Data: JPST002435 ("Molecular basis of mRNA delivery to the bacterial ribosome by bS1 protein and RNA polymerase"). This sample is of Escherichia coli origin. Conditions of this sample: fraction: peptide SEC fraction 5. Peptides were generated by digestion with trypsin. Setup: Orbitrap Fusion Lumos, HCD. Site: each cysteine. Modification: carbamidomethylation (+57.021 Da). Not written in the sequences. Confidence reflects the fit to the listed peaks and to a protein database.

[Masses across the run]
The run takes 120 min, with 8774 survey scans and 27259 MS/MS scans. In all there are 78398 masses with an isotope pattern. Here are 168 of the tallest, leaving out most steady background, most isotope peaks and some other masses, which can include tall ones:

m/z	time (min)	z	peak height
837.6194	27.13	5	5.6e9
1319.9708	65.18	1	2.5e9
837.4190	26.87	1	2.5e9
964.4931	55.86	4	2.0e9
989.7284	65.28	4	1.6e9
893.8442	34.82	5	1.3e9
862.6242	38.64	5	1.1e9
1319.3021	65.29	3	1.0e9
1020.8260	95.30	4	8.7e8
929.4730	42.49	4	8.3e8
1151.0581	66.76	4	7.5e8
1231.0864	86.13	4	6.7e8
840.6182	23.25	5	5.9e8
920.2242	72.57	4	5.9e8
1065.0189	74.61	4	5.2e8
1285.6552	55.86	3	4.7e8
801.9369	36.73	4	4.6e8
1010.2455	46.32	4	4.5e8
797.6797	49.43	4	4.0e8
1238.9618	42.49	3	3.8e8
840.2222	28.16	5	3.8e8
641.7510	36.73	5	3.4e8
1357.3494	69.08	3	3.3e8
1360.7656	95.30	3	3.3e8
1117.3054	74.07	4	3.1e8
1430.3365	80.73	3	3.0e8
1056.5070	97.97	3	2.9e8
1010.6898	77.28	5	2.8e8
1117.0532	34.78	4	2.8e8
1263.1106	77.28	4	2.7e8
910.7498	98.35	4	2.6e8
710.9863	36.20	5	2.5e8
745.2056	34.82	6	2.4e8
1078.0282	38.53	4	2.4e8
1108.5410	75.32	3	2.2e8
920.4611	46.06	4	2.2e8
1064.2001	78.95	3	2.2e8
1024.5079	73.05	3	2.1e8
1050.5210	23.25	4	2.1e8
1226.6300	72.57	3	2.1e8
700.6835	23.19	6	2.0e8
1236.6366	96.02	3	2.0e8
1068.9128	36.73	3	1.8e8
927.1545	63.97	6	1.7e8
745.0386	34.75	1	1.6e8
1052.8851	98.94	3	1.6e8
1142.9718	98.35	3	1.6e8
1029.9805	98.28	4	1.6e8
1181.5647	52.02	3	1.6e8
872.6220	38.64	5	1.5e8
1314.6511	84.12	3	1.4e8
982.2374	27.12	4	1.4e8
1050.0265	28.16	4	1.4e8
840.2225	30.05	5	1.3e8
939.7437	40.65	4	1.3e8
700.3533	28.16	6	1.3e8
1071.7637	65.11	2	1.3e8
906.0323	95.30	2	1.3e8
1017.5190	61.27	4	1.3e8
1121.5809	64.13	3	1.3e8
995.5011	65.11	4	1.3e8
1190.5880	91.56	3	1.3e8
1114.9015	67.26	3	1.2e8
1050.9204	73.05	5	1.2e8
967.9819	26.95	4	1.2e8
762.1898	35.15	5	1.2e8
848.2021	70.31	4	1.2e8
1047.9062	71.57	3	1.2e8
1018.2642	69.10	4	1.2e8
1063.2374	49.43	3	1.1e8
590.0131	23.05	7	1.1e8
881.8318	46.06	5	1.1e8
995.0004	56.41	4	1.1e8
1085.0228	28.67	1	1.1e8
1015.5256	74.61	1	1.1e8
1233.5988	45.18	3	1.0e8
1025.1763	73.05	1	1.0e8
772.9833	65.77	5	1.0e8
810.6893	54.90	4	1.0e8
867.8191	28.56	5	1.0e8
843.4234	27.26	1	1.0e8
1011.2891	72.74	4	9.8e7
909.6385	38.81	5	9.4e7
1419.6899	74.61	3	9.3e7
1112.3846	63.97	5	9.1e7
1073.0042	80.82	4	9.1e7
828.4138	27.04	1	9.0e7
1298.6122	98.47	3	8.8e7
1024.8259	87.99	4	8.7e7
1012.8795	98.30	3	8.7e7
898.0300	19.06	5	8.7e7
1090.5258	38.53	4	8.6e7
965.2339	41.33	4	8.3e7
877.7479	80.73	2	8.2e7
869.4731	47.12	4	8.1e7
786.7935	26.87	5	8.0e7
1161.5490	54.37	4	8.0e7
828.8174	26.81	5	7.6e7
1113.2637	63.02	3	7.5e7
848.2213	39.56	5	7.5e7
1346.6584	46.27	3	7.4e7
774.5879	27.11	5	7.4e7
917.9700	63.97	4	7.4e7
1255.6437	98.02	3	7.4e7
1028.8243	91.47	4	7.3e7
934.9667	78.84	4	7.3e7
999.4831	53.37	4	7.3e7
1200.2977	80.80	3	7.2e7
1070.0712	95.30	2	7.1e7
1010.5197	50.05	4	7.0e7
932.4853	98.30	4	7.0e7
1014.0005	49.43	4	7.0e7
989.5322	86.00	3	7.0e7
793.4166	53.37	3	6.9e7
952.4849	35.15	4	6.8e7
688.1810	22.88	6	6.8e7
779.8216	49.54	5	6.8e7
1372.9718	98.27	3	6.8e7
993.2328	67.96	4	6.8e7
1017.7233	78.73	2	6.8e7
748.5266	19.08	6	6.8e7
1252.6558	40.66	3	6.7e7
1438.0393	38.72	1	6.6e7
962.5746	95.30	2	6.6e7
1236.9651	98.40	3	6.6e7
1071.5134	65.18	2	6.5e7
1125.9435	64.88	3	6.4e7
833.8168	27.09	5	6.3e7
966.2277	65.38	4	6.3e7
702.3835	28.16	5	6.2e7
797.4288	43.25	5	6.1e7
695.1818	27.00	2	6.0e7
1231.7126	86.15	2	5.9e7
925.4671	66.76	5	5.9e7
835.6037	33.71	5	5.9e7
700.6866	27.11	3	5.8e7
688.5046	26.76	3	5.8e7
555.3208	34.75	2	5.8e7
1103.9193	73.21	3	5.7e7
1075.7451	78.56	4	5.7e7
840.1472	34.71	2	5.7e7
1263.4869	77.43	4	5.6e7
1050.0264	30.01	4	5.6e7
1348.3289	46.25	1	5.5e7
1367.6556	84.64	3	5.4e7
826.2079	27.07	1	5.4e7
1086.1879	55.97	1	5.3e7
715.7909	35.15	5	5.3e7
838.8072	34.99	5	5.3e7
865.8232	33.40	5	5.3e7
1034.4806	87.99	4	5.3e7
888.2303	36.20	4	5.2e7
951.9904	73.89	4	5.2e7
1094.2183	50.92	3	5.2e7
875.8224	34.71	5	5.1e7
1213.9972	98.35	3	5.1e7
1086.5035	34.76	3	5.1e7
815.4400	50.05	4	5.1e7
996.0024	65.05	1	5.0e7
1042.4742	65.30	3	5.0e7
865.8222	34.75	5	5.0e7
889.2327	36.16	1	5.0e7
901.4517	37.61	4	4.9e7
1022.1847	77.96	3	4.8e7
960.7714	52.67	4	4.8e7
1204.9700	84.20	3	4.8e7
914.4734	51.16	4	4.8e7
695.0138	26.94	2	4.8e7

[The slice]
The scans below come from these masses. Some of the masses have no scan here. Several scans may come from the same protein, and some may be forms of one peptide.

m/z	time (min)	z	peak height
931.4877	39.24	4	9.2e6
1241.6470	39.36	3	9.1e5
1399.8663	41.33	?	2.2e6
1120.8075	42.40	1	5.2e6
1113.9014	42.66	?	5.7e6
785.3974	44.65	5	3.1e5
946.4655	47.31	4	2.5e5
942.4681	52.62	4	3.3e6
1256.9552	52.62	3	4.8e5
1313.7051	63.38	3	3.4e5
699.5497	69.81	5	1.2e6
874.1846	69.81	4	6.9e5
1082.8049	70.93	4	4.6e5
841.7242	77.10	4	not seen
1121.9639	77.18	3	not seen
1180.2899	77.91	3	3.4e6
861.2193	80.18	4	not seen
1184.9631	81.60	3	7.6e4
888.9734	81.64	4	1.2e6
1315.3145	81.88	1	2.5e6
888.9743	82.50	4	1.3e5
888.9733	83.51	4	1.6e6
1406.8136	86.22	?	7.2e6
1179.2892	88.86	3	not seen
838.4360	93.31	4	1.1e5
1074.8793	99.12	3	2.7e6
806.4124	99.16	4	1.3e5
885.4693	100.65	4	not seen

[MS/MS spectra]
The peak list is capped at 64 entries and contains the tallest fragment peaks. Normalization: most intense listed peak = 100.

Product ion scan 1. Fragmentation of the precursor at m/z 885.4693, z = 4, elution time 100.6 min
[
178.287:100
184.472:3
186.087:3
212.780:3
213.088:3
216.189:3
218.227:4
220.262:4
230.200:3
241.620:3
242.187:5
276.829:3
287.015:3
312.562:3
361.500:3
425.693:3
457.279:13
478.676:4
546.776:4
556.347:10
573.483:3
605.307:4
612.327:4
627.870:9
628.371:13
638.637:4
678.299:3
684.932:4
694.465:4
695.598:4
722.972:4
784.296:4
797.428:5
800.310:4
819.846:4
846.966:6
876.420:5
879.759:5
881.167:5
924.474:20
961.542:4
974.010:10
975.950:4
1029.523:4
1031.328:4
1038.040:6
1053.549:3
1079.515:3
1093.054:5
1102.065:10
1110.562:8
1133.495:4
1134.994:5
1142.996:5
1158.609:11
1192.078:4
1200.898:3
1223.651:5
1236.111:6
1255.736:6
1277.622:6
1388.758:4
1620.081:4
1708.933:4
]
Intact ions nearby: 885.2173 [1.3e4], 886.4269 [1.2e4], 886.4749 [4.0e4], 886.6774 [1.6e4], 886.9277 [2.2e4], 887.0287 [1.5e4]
Possible peptides:
1. VLDHQDVFGVLLQQVGTTGEIHDYTALISELK, 60%
Source protein: Glycine dehydrogenase (decarboxylating) (gcvP, P33195), if the peptide is right
Assigned peaks: y2-H2O at 242.187, b10-H2O(2+) at 546.776, b11(2+) at 612.327, y17(2+) at 924.474, y18(2+) at 974.010, y19-NH3(2+) at 1029.523, y19(2+) at 1038.040, y20-H2O(2+) at 1093.054, y20(2+) at 1102.065, b10 at 1110.562, y21(2+) at 1158.609, b11 at 1223.651

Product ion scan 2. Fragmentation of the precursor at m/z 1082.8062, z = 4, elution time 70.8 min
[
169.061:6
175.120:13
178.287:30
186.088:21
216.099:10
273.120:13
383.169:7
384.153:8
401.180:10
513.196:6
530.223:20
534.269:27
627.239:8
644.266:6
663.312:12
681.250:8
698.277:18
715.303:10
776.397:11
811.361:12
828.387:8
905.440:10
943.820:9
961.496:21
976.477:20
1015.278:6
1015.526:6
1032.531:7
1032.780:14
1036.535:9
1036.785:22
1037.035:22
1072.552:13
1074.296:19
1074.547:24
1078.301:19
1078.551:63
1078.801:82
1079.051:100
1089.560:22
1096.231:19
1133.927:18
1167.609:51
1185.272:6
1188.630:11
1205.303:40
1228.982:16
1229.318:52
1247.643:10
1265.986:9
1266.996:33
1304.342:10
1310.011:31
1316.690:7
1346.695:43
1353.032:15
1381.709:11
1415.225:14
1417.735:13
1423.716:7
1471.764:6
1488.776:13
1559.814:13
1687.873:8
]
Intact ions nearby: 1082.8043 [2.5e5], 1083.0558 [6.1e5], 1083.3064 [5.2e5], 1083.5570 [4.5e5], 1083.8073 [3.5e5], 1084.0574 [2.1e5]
Possible peptides:
1. ANSQENALTLACLLHPTPALSGFPHQAATQVIAELEPFDR, 99%
Source protein: Isochorismate synthase EntC (entC, P0AEJ3)
Assigned peaks: b2-NH3 at 169.061, y1 at 175.120, b2 at 186.088, int SQ at 216.099, b3 at 273.120, b4-H2O at 383.169, b4-NH3 at 384.153, b4 at 401.180, b5-NH3 at 513.196, b5 at 530.223, y4 at 534.269, b6-NH3 at 627.239, b6 at 644.266, y5 at 663.312, b7-NH3 at 698.277, b7 at 715.303, y6 at 776.397, b8-NH3 at 811.361, b8 at 828.387, y7 at 905.440, y26(3+) at 943.820, y17(2+) at 961.496, y8 at 976.477, y38(4+) at 1036.535, y38(4+) iso1 at 1036.785, y38(4+) iso2 at 1037.035, y29(3+) at 1072.552, precursor-H2O(4+) at 1078.301, precursor-NH3(4+) at 1078.551, precursor-NH3(4+) iso1 at 1078.801, precursor-NH3(4+) iso2 at 1079.051, y9 at 1089.560, y30(3+) at 1096.231, y31(3+) at 1133.927, y32(3+) at 1167.609, y10 at 1188.630, y33(3+) at 1205.303, y34(3+) at 1228.982, y34(3+) iso1 at 1229.318, y23(2+) at 1247.643, y35(3+) at 1266.996, y36(3+) at 1310.011, y11 at 1316.690, y25(2+) at 1346.695, y38(3+) at 1381.709, y26(2+) at 1415.225, y12 at 1417.735, y27(2+) at 1471.764, y13 at 1488.776, y14 at 1559.814, y15 at 1687.873

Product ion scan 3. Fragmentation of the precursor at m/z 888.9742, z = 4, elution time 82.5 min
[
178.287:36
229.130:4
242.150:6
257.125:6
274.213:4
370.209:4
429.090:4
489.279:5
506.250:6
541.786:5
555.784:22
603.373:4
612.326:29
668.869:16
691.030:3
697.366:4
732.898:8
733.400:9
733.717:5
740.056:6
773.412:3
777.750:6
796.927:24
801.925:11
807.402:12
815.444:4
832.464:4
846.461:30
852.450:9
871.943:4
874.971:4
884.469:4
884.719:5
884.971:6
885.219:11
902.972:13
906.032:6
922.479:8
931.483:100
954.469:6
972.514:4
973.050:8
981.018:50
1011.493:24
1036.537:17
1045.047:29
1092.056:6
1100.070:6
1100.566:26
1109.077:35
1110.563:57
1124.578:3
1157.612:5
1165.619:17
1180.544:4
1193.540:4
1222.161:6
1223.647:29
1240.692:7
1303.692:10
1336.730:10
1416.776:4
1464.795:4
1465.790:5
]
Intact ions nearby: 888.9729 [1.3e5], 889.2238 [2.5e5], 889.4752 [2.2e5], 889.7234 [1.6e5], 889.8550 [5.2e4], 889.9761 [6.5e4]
Possible peptides:
1. VLDHQDVFGVLLQQVGTTGEIHDYTALISE[Methyl]LK, 60%
2. VLDHQDVFGVLLQQVGTTGEIHDYTALISELK[Methyl], 15%
Source protein: Glycine dehydrogenase (decarboxylating) (gcvP, P33195), if the peptide is right
Assigned peaks for the leading candidate: int QQ-CO at 229.130, int LQ at 242.150, int QQ at 257.125, int LQQ at 370.209, b9(2+) at 506.250, b10(2+) at 555.784, y5 at 603.373, b11(2+) at 612.326, b12(2+) at 668.869, b13(2+) at 732.898, b13(2+) iso1 at 733.400, y13(2+) at 773.412, b14(2+) at 796.927, y14(2+) at 801.925, b7 at 807.402, b15(2+) at 846.461, y15(2+) at 852.450, b16(2+) at 874.971, precursor-H2O(4+) at 884.469, precursor-NH3(4+) at 884.719, precursor-NH3(4+) iso1 at 884.971, precursor-NH3(4+) iso2 at 885.219, y16(2+) at 902.972, y17-H2O(2+) at 922.479, y17(2+) at 931.483, b8 at 954.469, y18(2+) at 981.018, b9 at 1011.493, y19-NH3(2+) at 1036.537, y19(2+) at 1045.047, y20-H2O(2+) at 1100.070, y20-NH3(2+) at 1100.566, y20(2+) at 1109.077, b10 at 1110.563, y21(2+) at 1165.619, y22(2+) at 1222.161, b11 at 1223.647, y11 at 1303.692, b12 at 1336.730, y12 at 1416.776, b13 at 1464.795, b13 iso1 at 1465.790

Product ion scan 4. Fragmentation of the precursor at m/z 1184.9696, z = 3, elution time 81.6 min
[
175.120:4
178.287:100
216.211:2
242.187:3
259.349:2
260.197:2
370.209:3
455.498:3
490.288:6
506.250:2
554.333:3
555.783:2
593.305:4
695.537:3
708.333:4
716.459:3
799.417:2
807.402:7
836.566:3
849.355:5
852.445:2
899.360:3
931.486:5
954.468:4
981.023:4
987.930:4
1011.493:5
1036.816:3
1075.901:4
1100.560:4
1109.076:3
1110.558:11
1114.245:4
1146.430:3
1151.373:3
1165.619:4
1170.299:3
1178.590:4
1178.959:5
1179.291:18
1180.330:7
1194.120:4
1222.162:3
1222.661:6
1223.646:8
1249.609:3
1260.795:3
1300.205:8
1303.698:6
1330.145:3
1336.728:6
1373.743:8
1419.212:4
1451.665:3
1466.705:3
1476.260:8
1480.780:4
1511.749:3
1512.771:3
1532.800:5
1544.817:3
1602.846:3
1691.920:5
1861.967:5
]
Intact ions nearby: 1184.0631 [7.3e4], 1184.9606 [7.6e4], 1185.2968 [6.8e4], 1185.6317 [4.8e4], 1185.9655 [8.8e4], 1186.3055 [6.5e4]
Possible peptides:
1. VLDHQDVFGVLLQQVGTTGEIHDYTALISE[Methyl]LK, 85%
Source protein: Glycine dehydrogenase (decarboxylating) (gcvP, P33195)
Assigned peaks: y2-H2O at 242.187, y2 at 260.197, int LQQ at 370.209, y4 at 490.288, b9(2+) at 506.250, b10(2+) at 555.783, b5 at 593.305, b6 at 708.333, y6 at 716.459, b7 at 807.402, y15(2+) at 852.445, y17(2+) at 931.486, b8 at 954.468, y18(2+) at 981.023, b9 at 1011.493, y29(3+) at 1075.901, y20-NH3(2+) at 1100.560, y20(2+) at 1109.076, b10 at 1110.558, y30(3+) at 1114.245, y21(2+) at 1165.619, precursor-H2O(3+) at 1178.959, precursor-NH3(3+) at 1179.291, b22(2+) at 1194.120, y22(2+) at 1222.162, y22(2+) iso1 at 1222.661, b11 at 1223.646, y24(2+) at 1300.205, y11 at 1303.698, b12 at 1336.728, y25(2+) at 1373.743, b26(2+) at 1419.212, y27(2+) at 1480.780, y28(2+) at 1544.817, y14 at 1602.846, b15 at 1691.920, y17 at 1861.967

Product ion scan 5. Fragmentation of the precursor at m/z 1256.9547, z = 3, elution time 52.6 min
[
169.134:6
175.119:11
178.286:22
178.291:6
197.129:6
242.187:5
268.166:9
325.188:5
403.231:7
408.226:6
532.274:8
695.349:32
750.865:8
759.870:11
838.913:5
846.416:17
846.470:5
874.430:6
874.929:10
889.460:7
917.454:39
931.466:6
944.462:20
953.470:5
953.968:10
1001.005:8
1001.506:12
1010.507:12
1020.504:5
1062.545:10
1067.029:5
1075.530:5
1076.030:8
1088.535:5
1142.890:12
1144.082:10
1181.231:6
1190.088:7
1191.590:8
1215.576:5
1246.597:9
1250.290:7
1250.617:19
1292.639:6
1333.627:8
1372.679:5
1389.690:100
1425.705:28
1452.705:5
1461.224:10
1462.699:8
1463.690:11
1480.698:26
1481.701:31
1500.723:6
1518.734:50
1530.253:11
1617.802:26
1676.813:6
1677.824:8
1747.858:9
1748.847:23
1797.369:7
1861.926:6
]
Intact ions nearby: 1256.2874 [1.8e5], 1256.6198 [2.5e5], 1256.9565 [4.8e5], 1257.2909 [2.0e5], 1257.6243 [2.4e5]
Possible peptides:
1. LIDYGFHAPTMSFPVAGTLMVEPTESESKVELDR as its M+2 isotope, 99%
Source protein: Glycine dehydrogenase (decarboxylating) (gcvP, P33195)
Assigned peaks: int PV-CO at 169.134, y1 at 175.119, int PV at 197.129, int PVA at 268.166, int PVAG at 325.188, y3 at 403.231, y4 at 532.274, y12(2+) at 695.349, y13-H2O(2+) at 750.865, y13(2+) at 759.870, b15(2+) at 838.913, b7 at 846.416, y7 at 846.470, b16(2+) at 874.430, y15(2+) at 874.929, a8 at 889.460, b8 at 917.454, y16(2+) at 931.466, b18-H2O(2+) at 944.462, b18(2+) at 953.470, b18(2+) iso1 at 953.968, b19-H2O(2+) at 1001.005, y18-H2O(2+) at 1001.506, y18(2+) at 1010.507, y9 at 1062.545, b20(2+) at 1075.530, b20(2+) iso1 at 1076.030, y21(2+) at 1144.082, y10 at 1191.590, b11 at 1246.597, precursor-H2O(3+) at 1250.290, precursor-NH3(3+) at 1250.617, y11 at 1292.639, b12 at 1333.627, y12 at 1389.690, y26(2+) at 1425.705, y27-NH3(2+) at 1452.705, y27(2+) at 1461.224, b13-H2O at 1462.699, b13-H2O iso1 at 1463.690, b13 at 1480.698, b13 iso1 at 1481.701, y13-H2O at 1500.723, y13 at 1518.734, y14 at 1617.802, b15 at 1676.813, b15 iso1 at 1677.824, b16 at 1747.858, y15 at 1748.847, y16 at 1861.926

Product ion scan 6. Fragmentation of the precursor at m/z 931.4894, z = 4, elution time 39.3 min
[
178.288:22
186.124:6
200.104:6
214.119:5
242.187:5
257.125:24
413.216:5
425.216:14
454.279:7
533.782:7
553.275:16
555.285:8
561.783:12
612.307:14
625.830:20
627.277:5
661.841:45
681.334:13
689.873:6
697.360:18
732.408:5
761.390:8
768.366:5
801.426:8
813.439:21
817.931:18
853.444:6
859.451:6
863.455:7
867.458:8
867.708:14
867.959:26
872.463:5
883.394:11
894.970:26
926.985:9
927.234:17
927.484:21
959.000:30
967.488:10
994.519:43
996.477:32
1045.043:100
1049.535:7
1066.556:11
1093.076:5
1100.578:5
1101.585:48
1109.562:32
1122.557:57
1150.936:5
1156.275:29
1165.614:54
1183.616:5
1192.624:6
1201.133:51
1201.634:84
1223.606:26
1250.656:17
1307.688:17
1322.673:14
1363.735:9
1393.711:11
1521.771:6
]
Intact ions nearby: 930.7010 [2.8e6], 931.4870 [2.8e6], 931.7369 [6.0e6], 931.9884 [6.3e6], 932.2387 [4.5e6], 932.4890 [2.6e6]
Possible peptides:
1. AGQPAQQSDLINVAQLTAQYYVLKPEAGNAEHAVK, 99%
Source protein: Phosphoglucomutase (pgm, P36938)
Assigned peaks: int NV-CO at 186.124, int AQ at 200.104, int NV at 214.119, int LK at 242.187, b3 at 257.125, y8(2+) at 413.216, b5 at 425.216, y4 at 454.279, b6 at 553.275, y11(2+) at 561.783, y12(2+) at 625.830, int PAQQSD at 627.277, b7 at 681.334, b8 at 768.366, y15(2+) at 813.439, y32(4+) at 867.458, y32(4+) iso1 at 867.708, y32(4+) iso2 at 867.959, b9 at 883.394, y16(2+) at 894.970, precursor-H2O(4+) at 926.985, precursor-NH3(4+) at 927.234, precursor-NH3(4+) iso1 at 927.484, y17(2+) at 959.000, y18(2+) at 994.519, b10 at 996.477, y19(2+) at 1045.043, y20-NH3(2+) at 1093.076, y20(2+) at 1101.585, b11 at 1109.562, y11 at 1122.557, y32(3+) at 1156.275, y21(2+) at 1165.614, y22-NH3(2+) at 1192.624, y22(2+) at 1201.133, y22(2+) iso1 at 1201.634, b12 at 1223.606, y12 at 1250.656, y24(2+) at 1307.688, b13 at 1322.673, y13 at 1363.735, b14 at 1393.711, b15 at 1521.771

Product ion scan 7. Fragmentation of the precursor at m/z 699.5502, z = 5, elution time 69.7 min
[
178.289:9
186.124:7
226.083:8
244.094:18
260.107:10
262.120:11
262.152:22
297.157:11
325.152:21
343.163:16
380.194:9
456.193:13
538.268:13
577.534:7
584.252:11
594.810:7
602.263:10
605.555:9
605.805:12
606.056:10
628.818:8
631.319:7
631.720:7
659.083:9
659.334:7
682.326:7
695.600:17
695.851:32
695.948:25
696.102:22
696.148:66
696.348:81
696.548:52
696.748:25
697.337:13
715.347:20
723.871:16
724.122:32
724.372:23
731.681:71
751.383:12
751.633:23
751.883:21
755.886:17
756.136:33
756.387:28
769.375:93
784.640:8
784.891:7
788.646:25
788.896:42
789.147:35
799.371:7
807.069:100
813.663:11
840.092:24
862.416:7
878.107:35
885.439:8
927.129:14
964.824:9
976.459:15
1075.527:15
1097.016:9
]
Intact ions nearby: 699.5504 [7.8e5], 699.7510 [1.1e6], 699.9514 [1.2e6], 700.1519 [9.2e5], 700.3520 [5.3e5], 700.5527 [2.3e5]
Possible peptides:
1. ENVMQLFNVLLGDNHGLDIDTLDKDVAHDSR, 90%
Source protein: Glycine dehydrogenase (decarboxylating) (gcvP, P33195)
Assigned peaks: b2-H2O at 226.083, b2 at 244.094, int MQ at 260.107, int FN at 262.120, y2 at 262.152, b3-H2O at 325.152, b3 at 343.163, b4-H2O at 456.193, b5-H2O at 584.252, b5 at 602.263, y11(2+) at 628.818, precursor-H2O(5+) at 695.948, precursor-NH3(5+) at 696.148, precursor-NH3(5+) iso1 at 696.348, precursor-NH3(5+) iso2 at 696.548, precursor-NH3(5+) iso3 at 696.748, b6-H2O at 697.337, b6 at 715.347, y20(3+) at 731.681, y21(3+) at 769.375, y7 at 799.371, y22(3+) at 807.069, y23(3+) at 840.092, b7 at 862.416, y24(3+) at 878.107, y16(2+) at 885.439, y25(3+) at 927.129, y26(3+) at 964.824, b8 at 976.459, b9 at 1075.527, y20(2+) at 1097.016

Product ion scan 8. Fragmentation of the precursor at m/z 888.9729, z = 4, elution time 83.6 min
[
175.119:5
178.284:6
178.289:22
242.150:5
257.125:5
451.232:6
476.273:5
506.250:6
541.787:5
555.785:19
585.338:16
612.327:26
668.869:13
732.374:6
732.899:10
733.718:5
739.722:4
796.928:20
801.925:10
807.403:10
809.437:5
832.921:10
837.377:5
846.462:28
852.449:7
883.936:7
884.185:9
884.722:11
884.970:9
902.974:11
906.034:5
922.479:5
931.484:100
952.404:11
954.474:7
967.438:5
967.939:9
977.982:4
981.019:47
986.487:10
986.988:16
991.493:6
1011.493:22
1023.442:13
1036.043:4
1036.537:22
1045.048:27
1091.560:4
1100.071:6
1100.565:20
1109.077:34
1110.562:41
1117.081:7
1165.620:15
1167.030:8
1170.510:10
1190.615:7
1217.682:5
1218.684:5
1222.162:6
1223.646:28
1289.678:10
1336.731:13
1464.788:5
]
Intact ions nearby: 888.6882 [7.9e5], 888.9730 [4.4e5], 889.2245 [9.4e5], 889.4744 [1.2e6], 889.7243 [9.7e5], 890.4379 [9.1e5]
Possible peptides:
1. VLDHQDVFGVLLQQVGTTGE[Methyl]IHDYTALISELK, 35%
Source protein: Glycine dehydrogenase (decarboxylating) (gcvP, P33195), if the peptide is right
Assigned peaks: int LQ at 242.150, int QQ at 257.125, int GE[Methyl]IH at 451.232, y4 at 476.273, b9(2+) at 506.250, b10(2+) at 555.785, b11(2+) at 612.327, b12(2+) at 668.869, b13(2+) at 732.899, y20(3+) at 739.722, b14(2+) at 796.928, y14(2+) at 801.925, b7 at 807.403, b15(2+) at 846.462, y15(2+) at 852.449, precursor-NH3(4+) at 884.722, precursor-NH3(4+) iso1 at 884.970, y16(2+) at 902.974, y17-H2O(2+) at 922.479, y17(2+) at 931.484, b8 at 954.474, y18(2+) at 981.019, b9 at 1011.493, y19-H2O(2+) at 1036.043, y19-NH3(2+) at 1036.537, y19(2+) at 1045.048, y20-H2O(2+) at 1100.071, y20-NH3(2+) at 1100.565, y20(2+) at 1109.077, b10 at 1110.562, y21(2+) at 1165.620, y22(2+) at 1222.162, b11 at 1223.646, y11 at 1289.678, b12 at 1336.731, b13 at 1464.788

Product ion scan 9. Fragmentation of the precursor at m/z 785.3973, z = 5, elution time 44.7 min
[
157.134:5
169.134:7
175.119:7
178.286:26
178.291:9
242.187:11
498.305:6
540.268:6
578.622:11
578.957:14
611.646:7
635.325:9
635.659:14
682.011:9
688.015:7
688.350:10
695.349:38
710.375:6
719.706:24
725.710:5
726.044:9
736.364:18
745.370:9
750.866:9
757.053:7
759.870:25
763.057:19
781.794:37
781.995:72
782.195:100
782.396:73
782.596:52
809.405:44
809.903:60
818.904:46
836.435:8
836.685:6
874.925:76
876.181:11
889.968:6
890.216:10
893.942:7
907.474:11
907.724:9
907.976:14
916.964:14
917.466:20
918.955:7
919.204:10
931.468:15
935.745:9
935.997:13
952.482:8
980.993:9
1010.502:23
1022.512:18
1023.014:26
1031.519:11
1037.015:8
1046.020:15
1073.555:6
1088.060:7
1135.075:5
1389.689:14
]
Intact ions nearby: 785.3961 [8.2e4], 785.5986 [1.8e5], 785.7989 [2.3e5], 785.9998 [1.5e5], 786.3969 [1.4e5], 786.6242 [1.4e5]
Possible peptides:
1. RLIDYGFHAPTMSFPVAGTLMVEPTESESKVELDR, 90%
Source protein: Glycine dehydrogenase (decarboxylating) (gcvP, P33195)
Assigned peaks: y1 at 175.119, b4 at 498.305, b15(3+) at 578.622, b15(3+) iso1 at 578.957, b16(3+) at 611.646, b17(3+) at 635.325, b17(3+) iso1 at 635.659, b19(3+) at 688.015, b19(3+) iso1 at 688.350, y12(2+) at 695.349, b20(3+) at 725.710, b20(3+) iso1 at 726.044, b13-H2O(2+) at 736.364, b13(2+) at 745.370, y13-H2O(2+) at 750.866, y13(2+) at 759.870, y21(3+) at 763.057, precursor-H2O(5+) at 781.794, precursor-NH3(5+) at 781.995, precursor-NH3(5+) iso1 at 782.195, precursor-NH3(5+) iso2 at 782.396, precursor-NH3(5+) iso3 at 782.596, y14(2+) at 809.405, b14-H2O(2+) at 809.903, b14(2+) at 818.904, y15(2+) at 874.925, b16(2+) at 916.964, b16(2+) iso1 at 917.466, y16(2+) at 931.468, b17(2+) at 952.482, b18(2+) at 980.993, y18(2+) at 1010.502, b19-H2O(2+) at 1022.512, b19-NH3(2+) at 1023.014, b19(2+) at 1031.519, y19-H2O(2+) at 1037.015, y19(2+) at 1046.020, b9 at 1073.555, b20(2+) at 1088.060, y21-H2O(2+) at 1135.075, y12 at 1389.689

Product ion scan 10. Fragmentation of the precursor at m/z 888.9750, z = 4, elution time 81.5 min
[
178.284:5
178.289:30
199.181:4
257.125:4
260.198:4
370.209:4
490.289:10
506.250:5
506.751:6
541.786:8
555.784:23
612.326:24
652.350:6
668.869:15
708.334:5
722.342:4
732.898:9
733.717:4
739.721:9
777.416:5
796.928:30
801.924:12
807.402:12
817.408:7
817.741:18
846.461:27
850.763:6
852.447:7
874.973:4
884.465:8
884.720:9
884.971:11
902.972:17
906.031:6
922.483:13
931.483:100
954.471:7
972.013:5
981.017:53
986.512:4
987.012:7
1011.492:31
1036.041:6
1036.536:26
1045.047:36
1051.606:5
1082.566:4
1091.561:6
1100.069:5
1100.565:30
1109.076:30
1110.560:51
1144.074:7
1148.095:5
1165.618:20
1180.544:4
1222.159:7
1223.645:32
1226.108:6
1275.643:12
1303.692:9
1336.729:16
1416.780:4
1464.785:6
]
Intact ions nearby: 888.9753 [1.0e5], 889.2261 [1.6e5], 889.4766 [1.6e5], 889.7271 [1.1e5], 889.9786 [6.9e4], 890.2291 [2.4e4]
The same neutral mass as scan 4, at another charge and at about the same time. The peaks in common include scan 4's y4, y11, y15(2+), y17(2+), y18(2+), y20(2+), y21(2+) and y22(2+).
Possible peptides:
1. VLDHQDVFGVLLQQVGTTGEIHDYTALISE[Methyl]LK, 85%
Source protein: Glycine dehydrogenase (decarboxylating) (gcvP, P33195)
Assigned peaks: int QQ at 257.125, y2 at 260.198, int LQQ at 370.209, y4 at 490.289, b9(2+) at 506.250, b9(2+) iso1 at 506.751, b10(2+) at 555.784, b11(2+) at 612.326, y11(2+) at 652.350, b12(2+) at 668.869, b6 at 708.334, b13(2+) at 732.898, y20(3+) at 739.721, y21(3+) at 777.416, b14(2+) at 796.928, y14(2+) at 801.924, b7 at 807.402, b15(2+) at 846.461, y15(2+) at 852.447, b16(2+) at 874.973, precursor-H2O(4+) at 884.465, precursor-NH3(4+) at 884.720, precursor-NH3(4+) iso1 at 884.971, y16(2+) at 902.972, y17-H2O(2+) at 922.483, y17(2+) at 931.483, b8 at 954.471, y18-H2O(2+) at 972.013, y18(2+) at 981.017, b9 at 1011.492, y19-H2O(2+) at 1036.041, y19-NH3(2+) at 1036.536, y19(2+) at 1045.047, y9 at 1051.606, a10 at 1082.566, y20-H2O(2+) at 1100.069, y20-NH3(2+) at 1100.565, y20(2+) at 1109.076, b10 at 1110.560, y21(2+) at 1165.618, y22(2+) at 1222.159, b11 at 1223.645, y11 at 1303.692, b12 at 1336.729, y12 at 1416.780, b13 at 1464.785

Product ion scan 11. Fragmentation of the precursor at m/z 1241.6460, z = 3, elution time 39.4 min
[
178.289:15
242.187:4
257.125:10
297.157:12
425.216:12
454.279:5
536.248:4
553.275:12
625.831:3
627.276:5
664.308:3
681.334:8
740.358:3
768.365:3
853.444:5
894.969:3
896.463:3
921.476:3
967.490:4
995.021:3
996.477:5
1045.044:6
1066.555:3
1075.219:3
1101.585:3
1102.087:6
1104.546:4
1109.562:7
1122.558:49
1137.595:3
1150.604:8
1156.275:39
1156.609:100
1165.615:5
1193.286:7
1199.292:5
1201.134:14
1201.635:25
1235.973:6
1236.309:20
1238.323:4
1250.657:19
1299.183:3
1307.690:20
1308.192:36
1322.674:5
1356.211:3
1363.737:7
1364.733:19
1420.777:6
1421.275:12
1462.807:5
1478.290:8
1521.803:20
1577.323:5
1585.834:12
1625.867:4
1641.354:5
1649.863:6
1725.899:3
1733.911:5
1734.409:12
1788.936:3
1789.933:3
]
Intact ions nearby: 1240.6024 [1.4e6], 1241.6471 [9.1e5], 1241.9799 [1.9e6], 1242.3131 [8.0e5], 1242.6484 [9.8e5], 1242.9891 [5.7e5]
The same neutral mass as scan 6, in a different charge state and at about the same time. The peaks in common include scan 6's y13, y16(2+), y19(2+), y20(2+), y21(2+), y22(2+), y24(2+) and y32(3+).
Possible peptides:
1. AGQPAQQSDLINVAQLTAQYYVLKPEAGNAEHAVK, 99%
Source protein: Phosphoglucomutase (pgm, P36938)
Assigned peaks: int LK at 242.187, b3 at 257.125, int QPA at 297.157, b5 at 425.216, y4 at 454.279, b6-NH3 at 536.248, b6 at 553.275, y12(2+) at 625.831, int PAQQSD at 627.276, b7-NH3 at 664.308, b7 at 681.334, b8 at 768.365, y16(2+) at 894.969, y9 at 896.463, b10 at 996.477, y19(2+) at 1045.044, y20(2+) at 1101.585, y20(2+) iso1 at 1102.087, y11-H2O at 1104.546, b11 at 1109.562, y11 at 1122.558, y32(3+) at 1156.275, y21-H2O(2+) at 1156.609, y21(2+) at 1165.615, y22(2+) at 1201.134, y22(2+) iso1 at 1201.635, precursor-NH3(3+) at 1235.973, precursor-NH3(3+) iso1 at 1236.309, y12 at 1250.657, y24-NH3(2+) at 1299.183, y24(2+) at 1307.690, y24(2+) iso1 at 1308.192, b13 at 1322.674, y13 at 1363.737, y26(2+) at 1420.777, y26(2+) iso1 at 1421.275, y14 at 1462.807, y28(2+) at 1521.803, y29-NH3(2+) at 1577.323, y29(2+) at 1585.834, y15 at 1625.867, y30-NH3(2+) at 1641.354, y30(2+) at 1649.863, y32(2+) at 1733.911, y32(2+) iso1 at 1734.409, y16 at 1788.936, y16 iso1 at 1789.933

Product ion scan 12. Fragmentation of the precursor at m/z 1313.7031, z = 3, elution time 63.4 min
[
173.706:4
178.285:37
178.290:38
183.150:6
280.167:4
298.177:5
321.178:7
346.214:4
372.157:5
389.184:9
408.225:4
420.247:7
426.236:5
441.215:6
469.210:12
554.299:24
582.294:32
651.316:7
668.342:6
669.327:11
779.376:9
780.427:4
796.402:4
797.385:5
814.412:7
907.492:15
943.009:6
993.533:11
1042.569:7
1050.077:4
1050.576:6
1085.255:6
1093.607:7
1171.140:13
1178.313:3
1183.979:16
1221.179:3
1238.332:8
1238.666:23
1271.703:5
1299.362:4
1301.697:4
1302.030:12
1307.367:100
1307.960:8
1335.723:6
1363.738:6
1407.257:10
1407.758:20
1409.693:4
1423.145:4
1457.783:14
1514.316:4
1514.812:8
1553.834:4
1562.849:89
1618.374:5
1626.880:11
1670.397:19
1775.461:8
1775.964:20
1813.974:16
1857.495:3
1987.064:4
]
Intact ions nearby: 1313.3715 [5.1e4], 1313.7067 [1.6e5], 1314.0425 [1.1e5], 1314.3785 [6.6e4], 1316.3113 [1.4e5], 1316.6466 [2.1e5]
Possible peptides:
1. QPYPLSQPLTSGQTVEIITAPGARPNAAWLNFVVSSK as its M+1 isotope, 90%
Source protein: Guanosine-3',5'-bis(diphosphate) 3'-pyrophosphohydrolase (spoT, P0AG25)
Assigned peaks: int PLS-H2O at 280.167, int PLS at 298.177, y3 at 321.178, int FVV at 346.214, b3-NH3 at 372.157, b3 at 389.184, y4 at 420.247, int PLSQ at 426.236, b4-NH3 at 469.210, b5-NH3 at 582.294, b6-H2O at 668.342, b6-NH3 at 669.327, y7 at 780.427, b7-H2O at 796.402, b7-NH3 at 797.385, b7 at 814.412, y17(2+) at 907.492, y18(2+) at 943.009, y19(2+) at 993.533, y20(2+) at 1050.077, y20(2+) iso1 at 1050.576, y22(2+) at 1171.140, y34(3+) at 1183.979, y35(3+) at 1238.332, y35(3+) iso1 at 1238.666, precursor-H2O(3+) at 1307.367, y26(2+) at 1363.738, y27(2+) at 1407.257, y27(2+) iso1 at 1407.758, y28(2+) at 1457.783, y29(2+) at 1514.316, y29(2+) iso1 at 1514.812, y30-H2O(2+) at 1553.834, y30(2+) at 1562.849, y31-NH3(2+) at 1618.374, y31(2+) at 1626.880, y32(2+) at 1670.397, y34(2+) at 1775.461, y34(2+) iso1 at 1775.964, y17 at 1813.974

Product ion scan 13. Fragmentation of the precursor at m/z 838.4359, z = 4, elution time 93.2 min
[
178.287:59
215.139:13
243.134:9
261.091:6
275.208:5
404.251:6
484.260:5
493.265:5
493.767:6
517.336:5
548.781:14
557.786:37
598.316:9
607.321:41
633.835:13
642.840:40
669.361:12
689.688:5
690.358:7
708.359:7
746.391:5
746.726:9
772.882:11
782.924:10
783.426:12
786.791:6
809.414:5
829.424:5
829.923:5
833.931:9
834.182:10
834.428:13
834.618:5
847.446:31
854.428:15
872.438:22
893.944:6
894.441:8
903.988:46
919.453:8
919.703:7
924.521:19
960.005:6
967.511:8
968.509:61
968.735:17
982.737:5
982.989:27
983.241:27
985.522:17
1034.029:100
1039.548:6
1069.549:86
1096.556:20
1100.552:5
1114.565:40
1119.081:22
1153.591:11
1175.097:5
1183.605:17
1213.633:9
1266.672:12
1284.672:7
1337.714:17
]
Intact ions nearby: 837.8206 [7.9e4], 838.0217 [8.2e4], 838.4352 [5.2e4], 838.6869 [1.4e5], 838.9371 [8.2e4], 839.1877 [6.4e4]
Possible peptides:
1. ELGTKDDLLEVAMELENIALNDPYFIEKK, 99%
Source protein: Citrate synthase (gltA, P0ABH7)
Assigned peaks: a2 at 215.139, b2 at 243.134, int ME at 261.091, y2 at 275.208, y3 at 404.251, b9(2+) at 493.265, b9(2+) iso1 at 493.767, y4 at 517.336, b10-H2O(2+) at 548.781, b10(2+) at 557.786, b11-H2O(2+) at 598.316, b11(2+) at 607.321, y10(2+) at 633.835, b12(2+) at 642.840, y11(2+) at 669.361, y17(3+) at 689.688, b13(2+) at 708.359, y19(3+) at 746.391, y19(3+) iso1 at 746.726, b14(2+) at 772.882, y13(2+) at 782.924, y13(2+) iso1 at 783.426, b15(2+) at 829.424, b15(2+) iso1 at 829.923, precursor-H2O(4+) at 833.931, precursor-NH3(4+) at 834.182, precursor-NH3(4+) iso1 at 834.428, y14(2+) at 847.446, b8-H2O at 854.428, b8 at 872.438, b16(2+) at 893.944, b16(2+) iso1 at 894.441, y15(2+) at 903.988, y7 at 924.521, y16-NH3(2+) at 960.005, b9-H2O at 967.511, y16(2+) at 968.509, b9 at 985.522, y17(2+) at 1034.029, y8 at 1039.548, y18(2+) at 1069.549, b10-H2O at 1096.556, b10 at 1114.565, y19(2+) at 1119.081, y9 at 1153.591, y20-NH3(2+) at 1175.097, y20(2+) at 1183.605, b11 at 1213.633, y10 at 1266.672, b12 at 1284.672, y11 at 1337.714

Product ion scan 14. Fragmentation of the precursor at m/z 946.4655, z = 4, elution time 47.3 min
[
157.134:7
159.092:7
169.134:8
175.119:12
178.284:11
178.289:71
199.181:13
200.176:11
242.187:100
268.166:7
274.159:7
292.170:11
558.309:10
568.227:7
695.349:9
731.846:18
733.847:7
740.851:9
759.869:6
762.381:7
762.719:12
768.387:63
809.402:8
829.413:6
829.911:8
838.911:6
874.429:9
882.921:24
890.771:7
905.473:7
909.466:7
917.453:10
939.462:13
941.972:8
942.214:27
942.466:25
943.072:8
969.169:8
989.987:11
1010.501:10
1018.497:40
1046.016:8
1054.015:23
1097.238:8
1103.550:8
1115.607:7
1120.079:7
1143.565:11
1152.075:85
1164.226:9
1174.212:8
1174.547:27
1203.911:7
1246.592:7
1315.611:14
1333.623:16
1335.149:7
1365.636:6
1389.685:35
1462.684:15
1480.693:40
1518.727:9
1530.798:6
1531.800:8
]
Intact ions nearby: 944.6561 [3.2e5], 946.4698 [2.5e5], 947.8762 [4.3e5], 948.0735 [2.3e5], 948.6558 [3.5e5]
Compared with scan 9, the neutral mass is about 140.12 Da lighter. Shared peaks include that scan's y1, y12, y12(2+), y13(2+) and y14(2+).
Possible peptides:
1. LIDYGFHAPTMSFPVAGTLM[Oxidation]VEPTESESKVELDR, 90%
Source protein: Glycine dehydrogenase (decarboxylating) (gcvP, P33195)
Assigned peaks: y1 at 175.119, a2 at 199.181, int PVA at 268.166, y12(2+) at 695.349, b13-H2O(2+) at 731.846, b13(2+) at 740.851, y13(2+) at 759.869, y21(3+) at 768.387, y14(2+) at 809.402, b15-H2O(2+) at 829.911, b15(2+) at 838.911, b16(2+) at 874.429, y15(2+) at 882.921, b8 at 917.453, y16(2+) at 939.462, precursor-NH3(4+) at 942.214, precursor-NH3(4+) iso1 at 942.466, y17(2+) at 989.987, y18(2+) at 1018.497, y19(2+) at 1054.015, y20(2+) at 1103.550, y21-CH4SO(2+) at 1120.079, y21-NH3(2+) at 1143.565, y21(2+) at 1152.075, b11 at 1246.592, b12-H2O at 1315.611, b12 at 1333.623, y12 at 1389.685, b13-H2O at 1462.684, b13 at 1480.693, y13 at 1518.727

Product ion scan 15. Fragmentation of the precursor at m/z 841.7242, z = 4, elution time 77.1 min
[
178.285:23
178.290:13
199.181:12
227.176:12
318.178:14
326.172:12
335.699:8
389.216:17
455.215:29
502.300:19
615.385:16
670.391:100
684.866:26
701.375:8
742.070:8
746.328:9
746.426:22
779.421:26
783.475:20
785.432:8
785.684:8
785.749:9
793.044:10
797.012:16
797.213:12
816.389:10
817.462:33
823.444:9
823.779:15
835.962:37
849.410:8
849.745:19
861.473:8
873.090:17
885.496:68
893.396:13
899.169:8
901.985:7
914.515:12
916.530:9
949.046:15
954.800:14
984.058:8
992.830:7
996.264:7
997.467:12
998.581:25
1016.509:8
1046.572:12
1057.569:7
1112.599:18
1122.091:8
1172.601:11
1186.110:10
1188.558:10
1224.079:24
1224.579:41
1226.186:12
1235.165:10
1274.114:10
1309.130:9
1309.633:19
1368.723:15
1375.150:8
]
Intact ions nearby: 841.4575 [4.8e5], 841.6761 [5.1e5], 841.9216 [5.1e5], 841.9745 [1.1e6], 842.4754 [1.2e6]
Possible peptides:
1. ILPPLVSSIVEDHQVGVIVPVEEMLPVQAQK, 60%
Source protein: Protein AroM (aroM, P0AE28), if the peptide is right
Assigned peaks: a2 at 199.181, b2 at 227.176, int PVE at 326.172, y6(2+) at 335.699, int PVEE at 455.215, y6 at 670.391, y12(2+) at 684.866, y7 at 783.475, y8 at 914.515, b18(2+) at 949.046, b19(2+) at 998.581, y29(3+) at 1046.572, y10 at 1172.601, y12 at 1368.723

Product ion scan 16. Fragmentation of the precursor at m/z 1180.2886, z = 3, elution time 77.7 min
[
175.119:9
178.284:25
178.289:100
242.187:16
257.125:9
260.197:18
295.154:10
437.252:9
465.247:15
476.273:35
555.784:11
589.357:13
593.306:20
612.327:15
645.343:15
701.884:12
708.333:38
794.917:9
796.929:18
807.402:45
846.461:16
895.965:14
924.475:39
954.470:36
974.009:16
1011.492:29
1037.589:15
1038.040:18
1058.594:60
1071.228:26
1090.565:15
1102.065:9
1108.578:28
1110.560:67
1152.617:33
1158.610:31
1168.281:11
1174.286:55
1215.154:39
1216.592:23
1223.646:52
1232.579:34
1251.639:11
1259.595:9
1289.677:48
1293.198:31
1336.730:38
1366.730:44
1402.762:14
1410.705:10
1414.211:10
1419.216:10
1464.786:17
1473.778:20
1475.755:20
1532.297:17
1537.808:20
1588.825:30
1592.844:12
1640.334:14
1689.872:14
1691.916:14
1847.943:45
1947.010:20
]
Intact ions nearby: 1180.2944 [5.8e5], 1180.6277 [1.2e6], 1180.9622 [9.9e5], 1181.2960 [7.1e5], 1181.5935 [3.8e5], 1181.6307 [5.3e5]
Relative to scan 10, the neutral mass is about 14.03 Da lighter. The peaks in common include scan 10's b10(2+), b11, b11(2+), b12, b13, b14(2+), b15(2+) and y2. Moved by the same mass, divided by the ion's charge: scan 10's y4 to 476.273, y9 to 1037.589, y11 to 1289.677, y11(2+) to 645.343, y12 to 1402.762.
Possible peptides:
1. VLDHQDVFGVLLQQVGTTGEIHDYTALISELK, 99%
Source protein: Glycine dehydrogenase (decarboxylating) (gcvP, P33195)
Assigned peaks: y2-H2O at 242.187, int QQ at 257.125, y2 at 260.197, a4 at 437.252, b4 at 465.247, y4 at 476.273, b10(2+) at 555.784, y5 at 589.357, b5 at 593.306, b11(2+) at 612.327, y11(2+) at 645.343, y12(2+) at 701.884, b6 at 708.333, y14(2+) at 794.917, b14(2+) at 796.929, b7 at 807.402, b15(2+) at 846.461, y16(2+) at 895.965, y17(2+) at 924.475, b8 at 954.470, y18(2+) at 974.009, b9 at 1011.492, y9 at 1037.589, y19(2+) at 1038.040, y29(3+) at 1071.228, y20(2+) at 1102.065, b10 at 1110.560, y10 at 1152.617, y21(2+) at 1158.610, precursor-H2O(3+) at 1174.286, y22(2+) at 1215.154, b11 at 1223.646, b23(2+) at 1251.639, y11 at 1289.677, y24(2+) at 1293.198, b12 at 1336.730, y25(2+) at 1366.730, y12 at 1402.762, b26-NH3(2+) at 1410.705, b26(2+) at 1419.216, b13 at 1464.786, y27(2+) at 1473.778, b27(2+) at 1475.755, b28(2+) at 1532.297, y28(2+) at 1537.808, y14 at 1588.825, b14 at 1592.844, b30(2+) at 1640.334, y15 at 1689.872, b15 at 1691.916, y17 at 1847.943, y18 at 1947.010

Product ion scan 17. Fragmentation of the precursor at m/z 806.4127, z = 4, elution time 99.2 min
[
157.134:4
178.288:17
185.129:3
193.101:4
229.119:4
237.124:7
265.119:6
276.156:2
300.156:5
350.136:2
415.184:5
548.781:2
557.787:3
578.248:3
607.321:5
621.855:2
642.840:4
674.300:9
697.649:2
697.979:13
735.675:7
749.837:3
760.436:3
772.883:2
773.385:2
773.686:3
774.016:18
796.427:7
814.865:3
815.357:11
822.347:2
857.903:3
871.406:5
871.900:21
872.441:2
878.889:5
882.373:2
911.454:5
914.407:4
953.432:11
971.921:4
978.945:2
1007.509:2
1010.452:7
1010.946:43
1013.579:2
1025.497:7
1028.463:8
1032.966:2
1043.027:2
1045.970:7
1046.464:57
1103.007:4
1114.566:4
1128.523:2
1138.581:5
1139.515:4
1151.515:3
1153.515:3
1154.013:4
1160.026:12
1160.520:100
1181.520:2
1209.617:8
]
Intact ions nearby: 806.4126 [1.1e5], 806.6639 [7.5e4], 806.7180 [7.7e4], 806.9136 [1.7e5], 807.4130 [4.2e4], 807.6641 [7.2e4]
Against scan 13, the neutral mass is about 128.09 Da lighter. Shared peaks include scan 13's b8, b10, b10(2+), b11(2+), b12(2+) and b14(2+). Moved by the same mass: that scan's y3 to 276.156 (y2 here), y7 to 796.427 (y6 here), y8 to 911.454 (y7 here), y9 to 1025.497 (y8 here), y10 to 1138.581 (y9 here).
Possible peptides:
1. ELGTKDDLLEVAMELENIALNDPYFIEK, 90%
Source protein: Citrate synthase (gltA, P0ABH7)
Assigned peaks: y2 at 276.156, b3 at 300.156, b10-H2O(2+) at 548.781, b10(2+) at 557.787, b11(2+) at 607.321, b12(2+) at 642.840, b14(2+) at 772.883, b14(2+) iso1 at 773.385, y6 at 796.427, b8 at 872.441, y7 at 911.454, b18(2+) at 1007.509, y8 at 1025.497, b19(2+) at 1043.027, b10 at 1114.566, y9 at 1138.581, y10 at 1209.617

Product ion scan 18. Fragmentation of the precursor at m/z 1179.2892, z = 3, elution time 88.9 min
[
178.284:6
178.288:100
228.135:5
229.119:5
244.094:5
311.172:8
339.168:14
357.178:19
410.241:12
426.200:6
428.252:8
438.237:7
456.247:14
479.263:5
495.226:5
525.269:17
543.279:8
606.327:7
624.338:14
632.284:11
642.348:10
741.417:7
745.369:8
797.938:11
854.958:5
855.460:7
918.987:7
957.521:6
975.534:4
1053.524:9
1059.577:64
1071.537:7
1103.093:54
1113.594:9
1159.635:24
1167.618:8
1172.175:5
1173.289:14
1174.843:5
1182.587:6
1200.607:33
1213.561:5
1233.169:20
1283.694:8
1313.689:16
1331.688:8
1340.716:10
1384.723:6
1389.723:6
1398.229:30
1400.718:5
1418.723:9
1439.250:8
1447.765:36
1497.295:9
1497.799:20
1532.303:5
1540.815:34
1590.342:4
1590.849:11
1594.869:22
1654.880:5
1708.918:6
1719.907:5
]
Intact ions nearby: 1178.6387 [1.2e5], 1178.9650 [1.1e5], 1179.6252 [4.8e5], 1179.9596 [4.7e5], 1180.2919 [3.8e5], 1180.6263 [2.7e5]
Possible peptides:
1. EVGAVSVVDNTFLSPALQNPLALGADLVLHSCTK, 99%
Source protein: Cystathionine gamma-synthase (metB, P00935)
Assigned peaks: int VGA at 228.135, b2 at 229.119, int GAD at 244.094, b4-H2O at 339.168, b4 at 357.178, int PALQ at 410.241, a5 at 428.252, b5-H2O at 438.237, b5 at 456.247, y8(2+) at 479.263, y4 at 495.226, b6-H2O at 525.269, b6 at 543.279, b7-H2O at 624.338, y5 at 632.284, b7 at 642.348, b8 at 741.417, y6 at 745.369, y15(2+) at 797.938, y16(2+) at 854.958, y16(2+) iso1 at 855.460, y17(2+) at 918.987, y8 at 957.521, y18(2+) at 975.534, b11-H2O at 1053.524, y20(2+) at 1059.577, b11 at 1071.537, y21(2+) at 1103.093, y22(2+) at 1159.635, precursor-H2O(3+) at 1173.289, y11-H2O at 1182.587, y11 at 1200.607, y23(2+) at 1233.169, y24(2+) at 1283.694, y12 at 1313.689, b13 at 1331.688, y25(2+) at 1340.716, y13 at 1384.723, y26-NH3(2+) at 1389.723, y26(2+) at 1398.229, b14-H2O at 1400.718, b14 at 1418.723, y27-NH3(2+) at 1439.250, y27(2+) at 1447.765, y28(2+) at 1497.295, y28(2+) iso1 at 1497.799, y29-NH3(2+) at 1532.303, y29(2+) at 1540.815, y30(2+) at 1590.342, y30(2+) iso1 at 1590.849, y15 at 1594.869, y16 at 1708.918

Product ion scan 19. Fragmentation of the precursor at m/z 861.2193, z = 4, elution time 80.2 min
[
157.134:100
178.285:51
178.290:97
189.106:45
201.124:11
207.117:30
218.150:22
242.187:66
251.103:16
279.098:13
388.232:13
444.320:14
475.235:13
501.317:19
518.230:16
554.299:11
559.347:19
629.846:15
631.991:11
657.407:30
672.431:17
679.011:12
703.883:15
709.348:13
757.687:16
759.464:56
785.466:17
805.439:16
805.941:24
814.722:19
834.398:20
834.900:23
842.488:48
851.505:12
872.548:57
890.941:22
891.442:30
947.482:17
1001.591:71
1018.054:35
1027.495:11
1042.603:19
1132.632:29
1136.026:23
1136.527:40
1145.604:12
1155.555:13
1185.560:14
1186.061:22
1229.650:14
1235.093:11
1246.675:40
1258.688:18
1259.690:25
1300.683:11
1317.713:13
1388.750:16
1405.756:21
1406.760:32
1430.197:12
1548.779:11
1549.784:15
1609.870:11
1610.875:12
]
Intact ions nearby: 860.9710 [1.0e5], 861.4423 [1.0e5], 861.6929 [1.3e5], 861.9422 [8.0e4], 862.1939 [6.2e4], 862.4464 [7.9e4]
Possible peptides:
1. LAHYLADFTLLFPQSLPAGDGGLSLGQGVIAAAR as its M+2 isotope, 90%
Source protein: Carbamoyltransferase HypF (hypF, P30131)
Assigned peaks: a2 at 157.134, y4 at 388.232, y5 at 501.317, b11(2+) at 629.846, y7 at 657.407, y8 at 785.466, y18(2+) at 805.439, y18(2+) iso1 at 805.941, y9 at 842.488, y22(2+) at 1018.054, y11 at 1042.603, b10 at 1145.604, y26-NH3(2+) at 1246.675, b11 at 1258.688, b11 iso1 at 1259.690, b12 at 1405.756, b12 iso1 at 1406.760, y18 at 1609.870, y18 iso1 at 1610.875

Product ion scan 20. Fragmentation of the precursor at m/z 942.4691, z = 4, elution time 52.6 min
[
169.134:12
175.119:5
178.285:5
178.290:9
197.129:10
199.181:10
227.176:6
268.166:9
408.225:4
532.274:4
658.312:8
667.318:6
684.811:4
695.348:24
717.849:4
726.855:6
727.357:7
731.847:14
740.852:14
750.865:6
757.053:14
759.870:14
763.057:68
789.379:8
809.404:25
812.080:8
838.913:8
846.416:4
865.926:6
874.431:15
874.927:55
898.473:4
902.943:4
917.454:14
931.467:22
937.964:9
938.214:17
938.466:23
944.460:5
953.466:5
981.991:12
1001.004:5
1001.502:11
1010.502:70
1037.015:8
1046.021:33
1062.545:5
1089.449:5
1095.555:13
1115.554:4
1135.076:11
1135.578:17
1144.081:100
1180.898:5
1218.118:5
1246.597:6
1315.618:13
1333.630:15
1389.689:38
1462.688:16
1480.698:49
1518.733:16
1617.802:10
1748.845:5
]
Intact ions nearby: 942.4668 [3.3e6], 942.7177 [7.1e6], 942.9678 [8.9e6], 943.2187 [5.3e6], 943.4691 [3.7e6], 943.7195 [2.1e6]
Compared with scan 14, this peptide measures about 15.99 Da lighter. Recurring here: scan 14's b15(2+), b16(2+), y1, y12, y12(2+), y13, y13(2+) and y14(2+). Shifted by that mass, divided by the ion's charge: that scan's y15(2+) to 874.927, y16(2+) to 931.467, y17(2+) to 981.991, y18(2+) to 1010.502, y19(2+) to 1046.021.
Possible peptides:
1. LIDYGFHAPTMSFPVAGTLMVEPTESESKVELDR, 99%
Source protein: Glycine dehydrogenase (decarboxylating) (gcvP, P33195)
Assigned peaks: int PV-CO at 169.134, y1 at 175.119, int PV at 197.129, a2 at 199.181, b2 at 227.176, int PVA at 268.166, y4 at 532.274, b12-H2O(2+) at 658.312, b12(2+) at 667.318, y12(2+) at 695.348, b13-H2O(2+) at 731.847, b13(2+) at 740.852, y13-H2O(2+) at 750.865, y13(2+) at 759.870, y21(3+) at 763.057, b14(2+) at 789.379, y14(2+) at 809.404, y22(3+) at 812.080, b15(2+) at 838.913, b7 at 846.416, y15-H2O(2+) at 865.926, b16(2+) at 874.431, y15(2+) at 874.927, b17(2+) at 902.943, b8 at 917.454, y16(2+) at 931.467, precursor-H2O(4+) at 937.964, precursor-NH3(4+) at 938.214, precursor-NH3(4+) iso1 at 938.466, b18-H2O(2+) at 944.460, b18(2+) at 953.466, y17(2+) at 981.991, b19-H2O(2+) at 1001.004, y18-H2O(2+) at 1001.502, y18(2+) at 1010.502, y19-H2O(2+) at 1037.015, y19(2+) at 1046.021, y9 at 1062.545, y20(2+) at 1095.555, b10 at 1115.554, y21-H2O(2+) at 1135.076, y21-NH3(2+) at 1135.578, y21(2+) at 1144.081, y32(3+) at 1180.898, b11 at 1246.597, b12-H2O at 1315.618, b12 at 1333.630, y12 at 1389.689, b13-H2O at 1462.688, b13 at 1480.698, y13 at 1518.733, y14 at 1617.802, y15 at 1748.845

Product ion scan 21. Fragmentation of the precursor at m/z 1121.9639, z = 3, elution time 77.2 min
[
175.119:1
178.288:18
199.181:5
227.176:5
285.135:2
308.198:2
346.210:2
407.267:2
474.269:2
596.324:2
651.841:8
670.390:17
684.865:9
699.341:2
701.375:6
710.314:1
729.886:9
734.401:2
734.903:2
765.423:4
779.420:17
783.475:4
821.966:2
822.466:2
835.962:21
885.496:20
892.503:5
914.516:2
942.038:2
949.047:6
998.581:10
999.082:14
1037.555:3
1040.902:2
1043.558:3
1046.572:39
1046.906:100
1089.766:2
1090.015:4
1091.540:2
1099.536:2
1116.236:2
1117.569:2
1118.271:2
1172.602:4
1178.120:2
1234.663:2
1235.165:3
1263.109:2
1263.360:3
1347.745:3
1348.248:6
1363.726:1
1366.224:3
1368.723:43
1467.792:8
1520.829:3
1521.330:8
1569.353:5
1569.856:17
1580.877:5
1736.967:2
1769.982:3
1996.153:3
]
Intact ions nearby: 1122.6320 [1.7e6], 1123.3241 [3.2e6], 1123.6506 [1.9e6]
Possible peptides:
1. ILPPLVSSIVEDHQVGVIVPVEEMLPVQAQK, 90%
Source protein: Protein AroM (aroM, P0AE28)
Assigned peaks: a2 at 199.181, b2 at 227.176, int LPP at 308.198, y3 at 346.210, int PPLV at 407.267, y4 at 474.269, y6 at 670.390, y12(2+) at 684.865, int PVEEML at 699.341, y13(2+) at 734.401, y13(2+) iso1 at 734.903, y7 at 783.475, b17(2+) at 892.503, y8 at 914.516, b18(2+) at 949.047, b19(2+) at 998.581, b19(2+) iso1 at 999.082, y9 at 1043.558, y29(3+) at 1046.572, y29(3+) iso1 at 1046.906, y10 at 1172.602, b25(2+) at 1347.745, b25(2+) iso1 at 1348.248, y25(2+) at 1366.224, y12 at 1368.723, y13 at 1467.792, y28(2+) at 1520.829, y28(2+) iso1 at 1521.330, y29(2+) at 1569.353, y29(2+) iso1 at 1569.856, y14 at 1580.877, y16 at 1736.967, b19 at 1996.153

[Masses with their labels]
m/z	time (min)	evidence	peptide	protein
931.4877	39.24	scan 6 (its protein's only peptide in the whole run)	AGQPAQQSDLINVAQLTAQYYVLKPEAGNAEHAVK	pgm (rests on one peptide)
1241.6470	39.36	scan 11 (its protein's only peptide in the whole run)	AGQPAQQSDLINVAQLTAQYYVLKPEAGNAEHAVK	pgm (rests on one peptide)
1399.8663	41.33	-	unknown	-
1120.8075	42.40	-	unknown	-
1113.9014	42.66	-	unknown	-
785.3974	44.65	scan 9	RLIDYGFHAPTMSFPVAGTLMVEPTESESKVELDR	gcvP
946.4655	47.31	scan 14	LIDYGFHAPTMSFPVAGTLM[Oxidation]VEPTESESKVELDR	gcvP
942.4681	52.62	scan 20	LIDYGFHAPTMSFPVAGTLMVEPTESESKVELDR	gcvP
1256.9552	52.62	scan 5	LIDYGFHAPTMSFPVAGTLMVEPTESESKVELDR as its M+2 isotope	gcvP
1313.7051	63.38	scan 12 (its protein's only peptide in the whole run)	QPYPLSQPLTSGQTVEIITAPGARPNAAWLNFVVSSK as its M+1 isotope	spoT (rests on one peptide)
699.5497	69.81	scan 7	ENVMQLFNVLLGDNHGLDIDTLDKDVAHDSR	gcvP
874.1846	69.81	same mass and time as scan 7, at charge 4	ENVMQLFNVLLGDNHGLDIDTLDKDVAHDSR	gcvP
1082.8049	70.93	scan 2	ANSQENALTLACLLHPTPALSGFPHQAATQVIAELEPFDR	entC
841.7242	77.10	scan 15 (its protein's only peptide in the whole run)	ILPPLVSSIVEDHQVGVIVPVEEMLPVQAQK (uncertain)	aroM, if the peptide is right (rests on one peptide)
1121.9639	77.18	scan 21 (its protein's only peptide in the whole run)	ILPPLVSSIVEDHQVGVIVPVEEMLPVQAQK	aroM (rests on one peptide)
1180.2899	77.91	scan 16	VLDHQDVFGVLLQQVGTTGEIHDYTALISELK	gcvP
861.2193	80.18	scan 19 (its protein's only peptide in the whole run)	LAHYLADFTLLFPQSLPAGDGGLSLGQGVIAAAR as its M+2 isotope	hypF (rests on one peptide)
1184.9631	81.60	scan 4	VLDHQDVFGVLLQQVGTTGEIHDYTALISE[Methyl]LK	gcvP
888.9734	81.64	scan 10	VLDHQDVFGVLLQQVGTTGEIHDYTALISE[Methyl]LK	gcvP
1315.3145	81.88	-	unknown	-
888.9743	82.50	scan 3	VLDHQDVFGVLLQQVGTTGEIHDYTALISE[Methyl]LK (uncertain)	gcvP, if the peptide is right
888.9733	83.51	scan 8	VLDHQDVFGVLLQQVGTTGE[Methyl]IHDYTALISELK (only a guess)	gcvP, if the peptide is right
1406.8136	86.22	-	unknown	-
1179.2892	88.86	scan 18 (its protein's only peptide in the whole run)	EVGAVSVVDNTFLSPALQNPLALGADLVLHSCTK	metB (rests on one peptide)
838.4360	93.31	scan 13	ELGTKDDLLEVAMELENIALNDPYFIEKK	gltA
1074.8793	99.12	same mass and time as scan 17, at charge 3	ELGTKDDLLEVAMELENIALNDPYFIEK	gltA
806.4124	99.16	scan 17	ELGTKDDLLEVAMELENIALNDPYFIEK	gltA
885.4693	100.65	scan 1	VLDHQDVFGVLLQQVGTTGEIHDYTALISELK (uncertain)	gcvP, if the peptide is right

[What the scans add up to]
- Scans 4, 5, 7, 9, 10, 14, 16 and 20: 4 peptides of Glycine dehydrogenase (decarboxylating) (gcvP, P33195). These scans cover residues 206-237, 431-461 and 836-870 of its 957 residues. Scans 1, 3 and 8 may belong here too.
- Scans 13 and 17: 2 peptides of Citrate synthase (gltA, P0ABH7). These scans cover residues 329-357 of its 427 residues.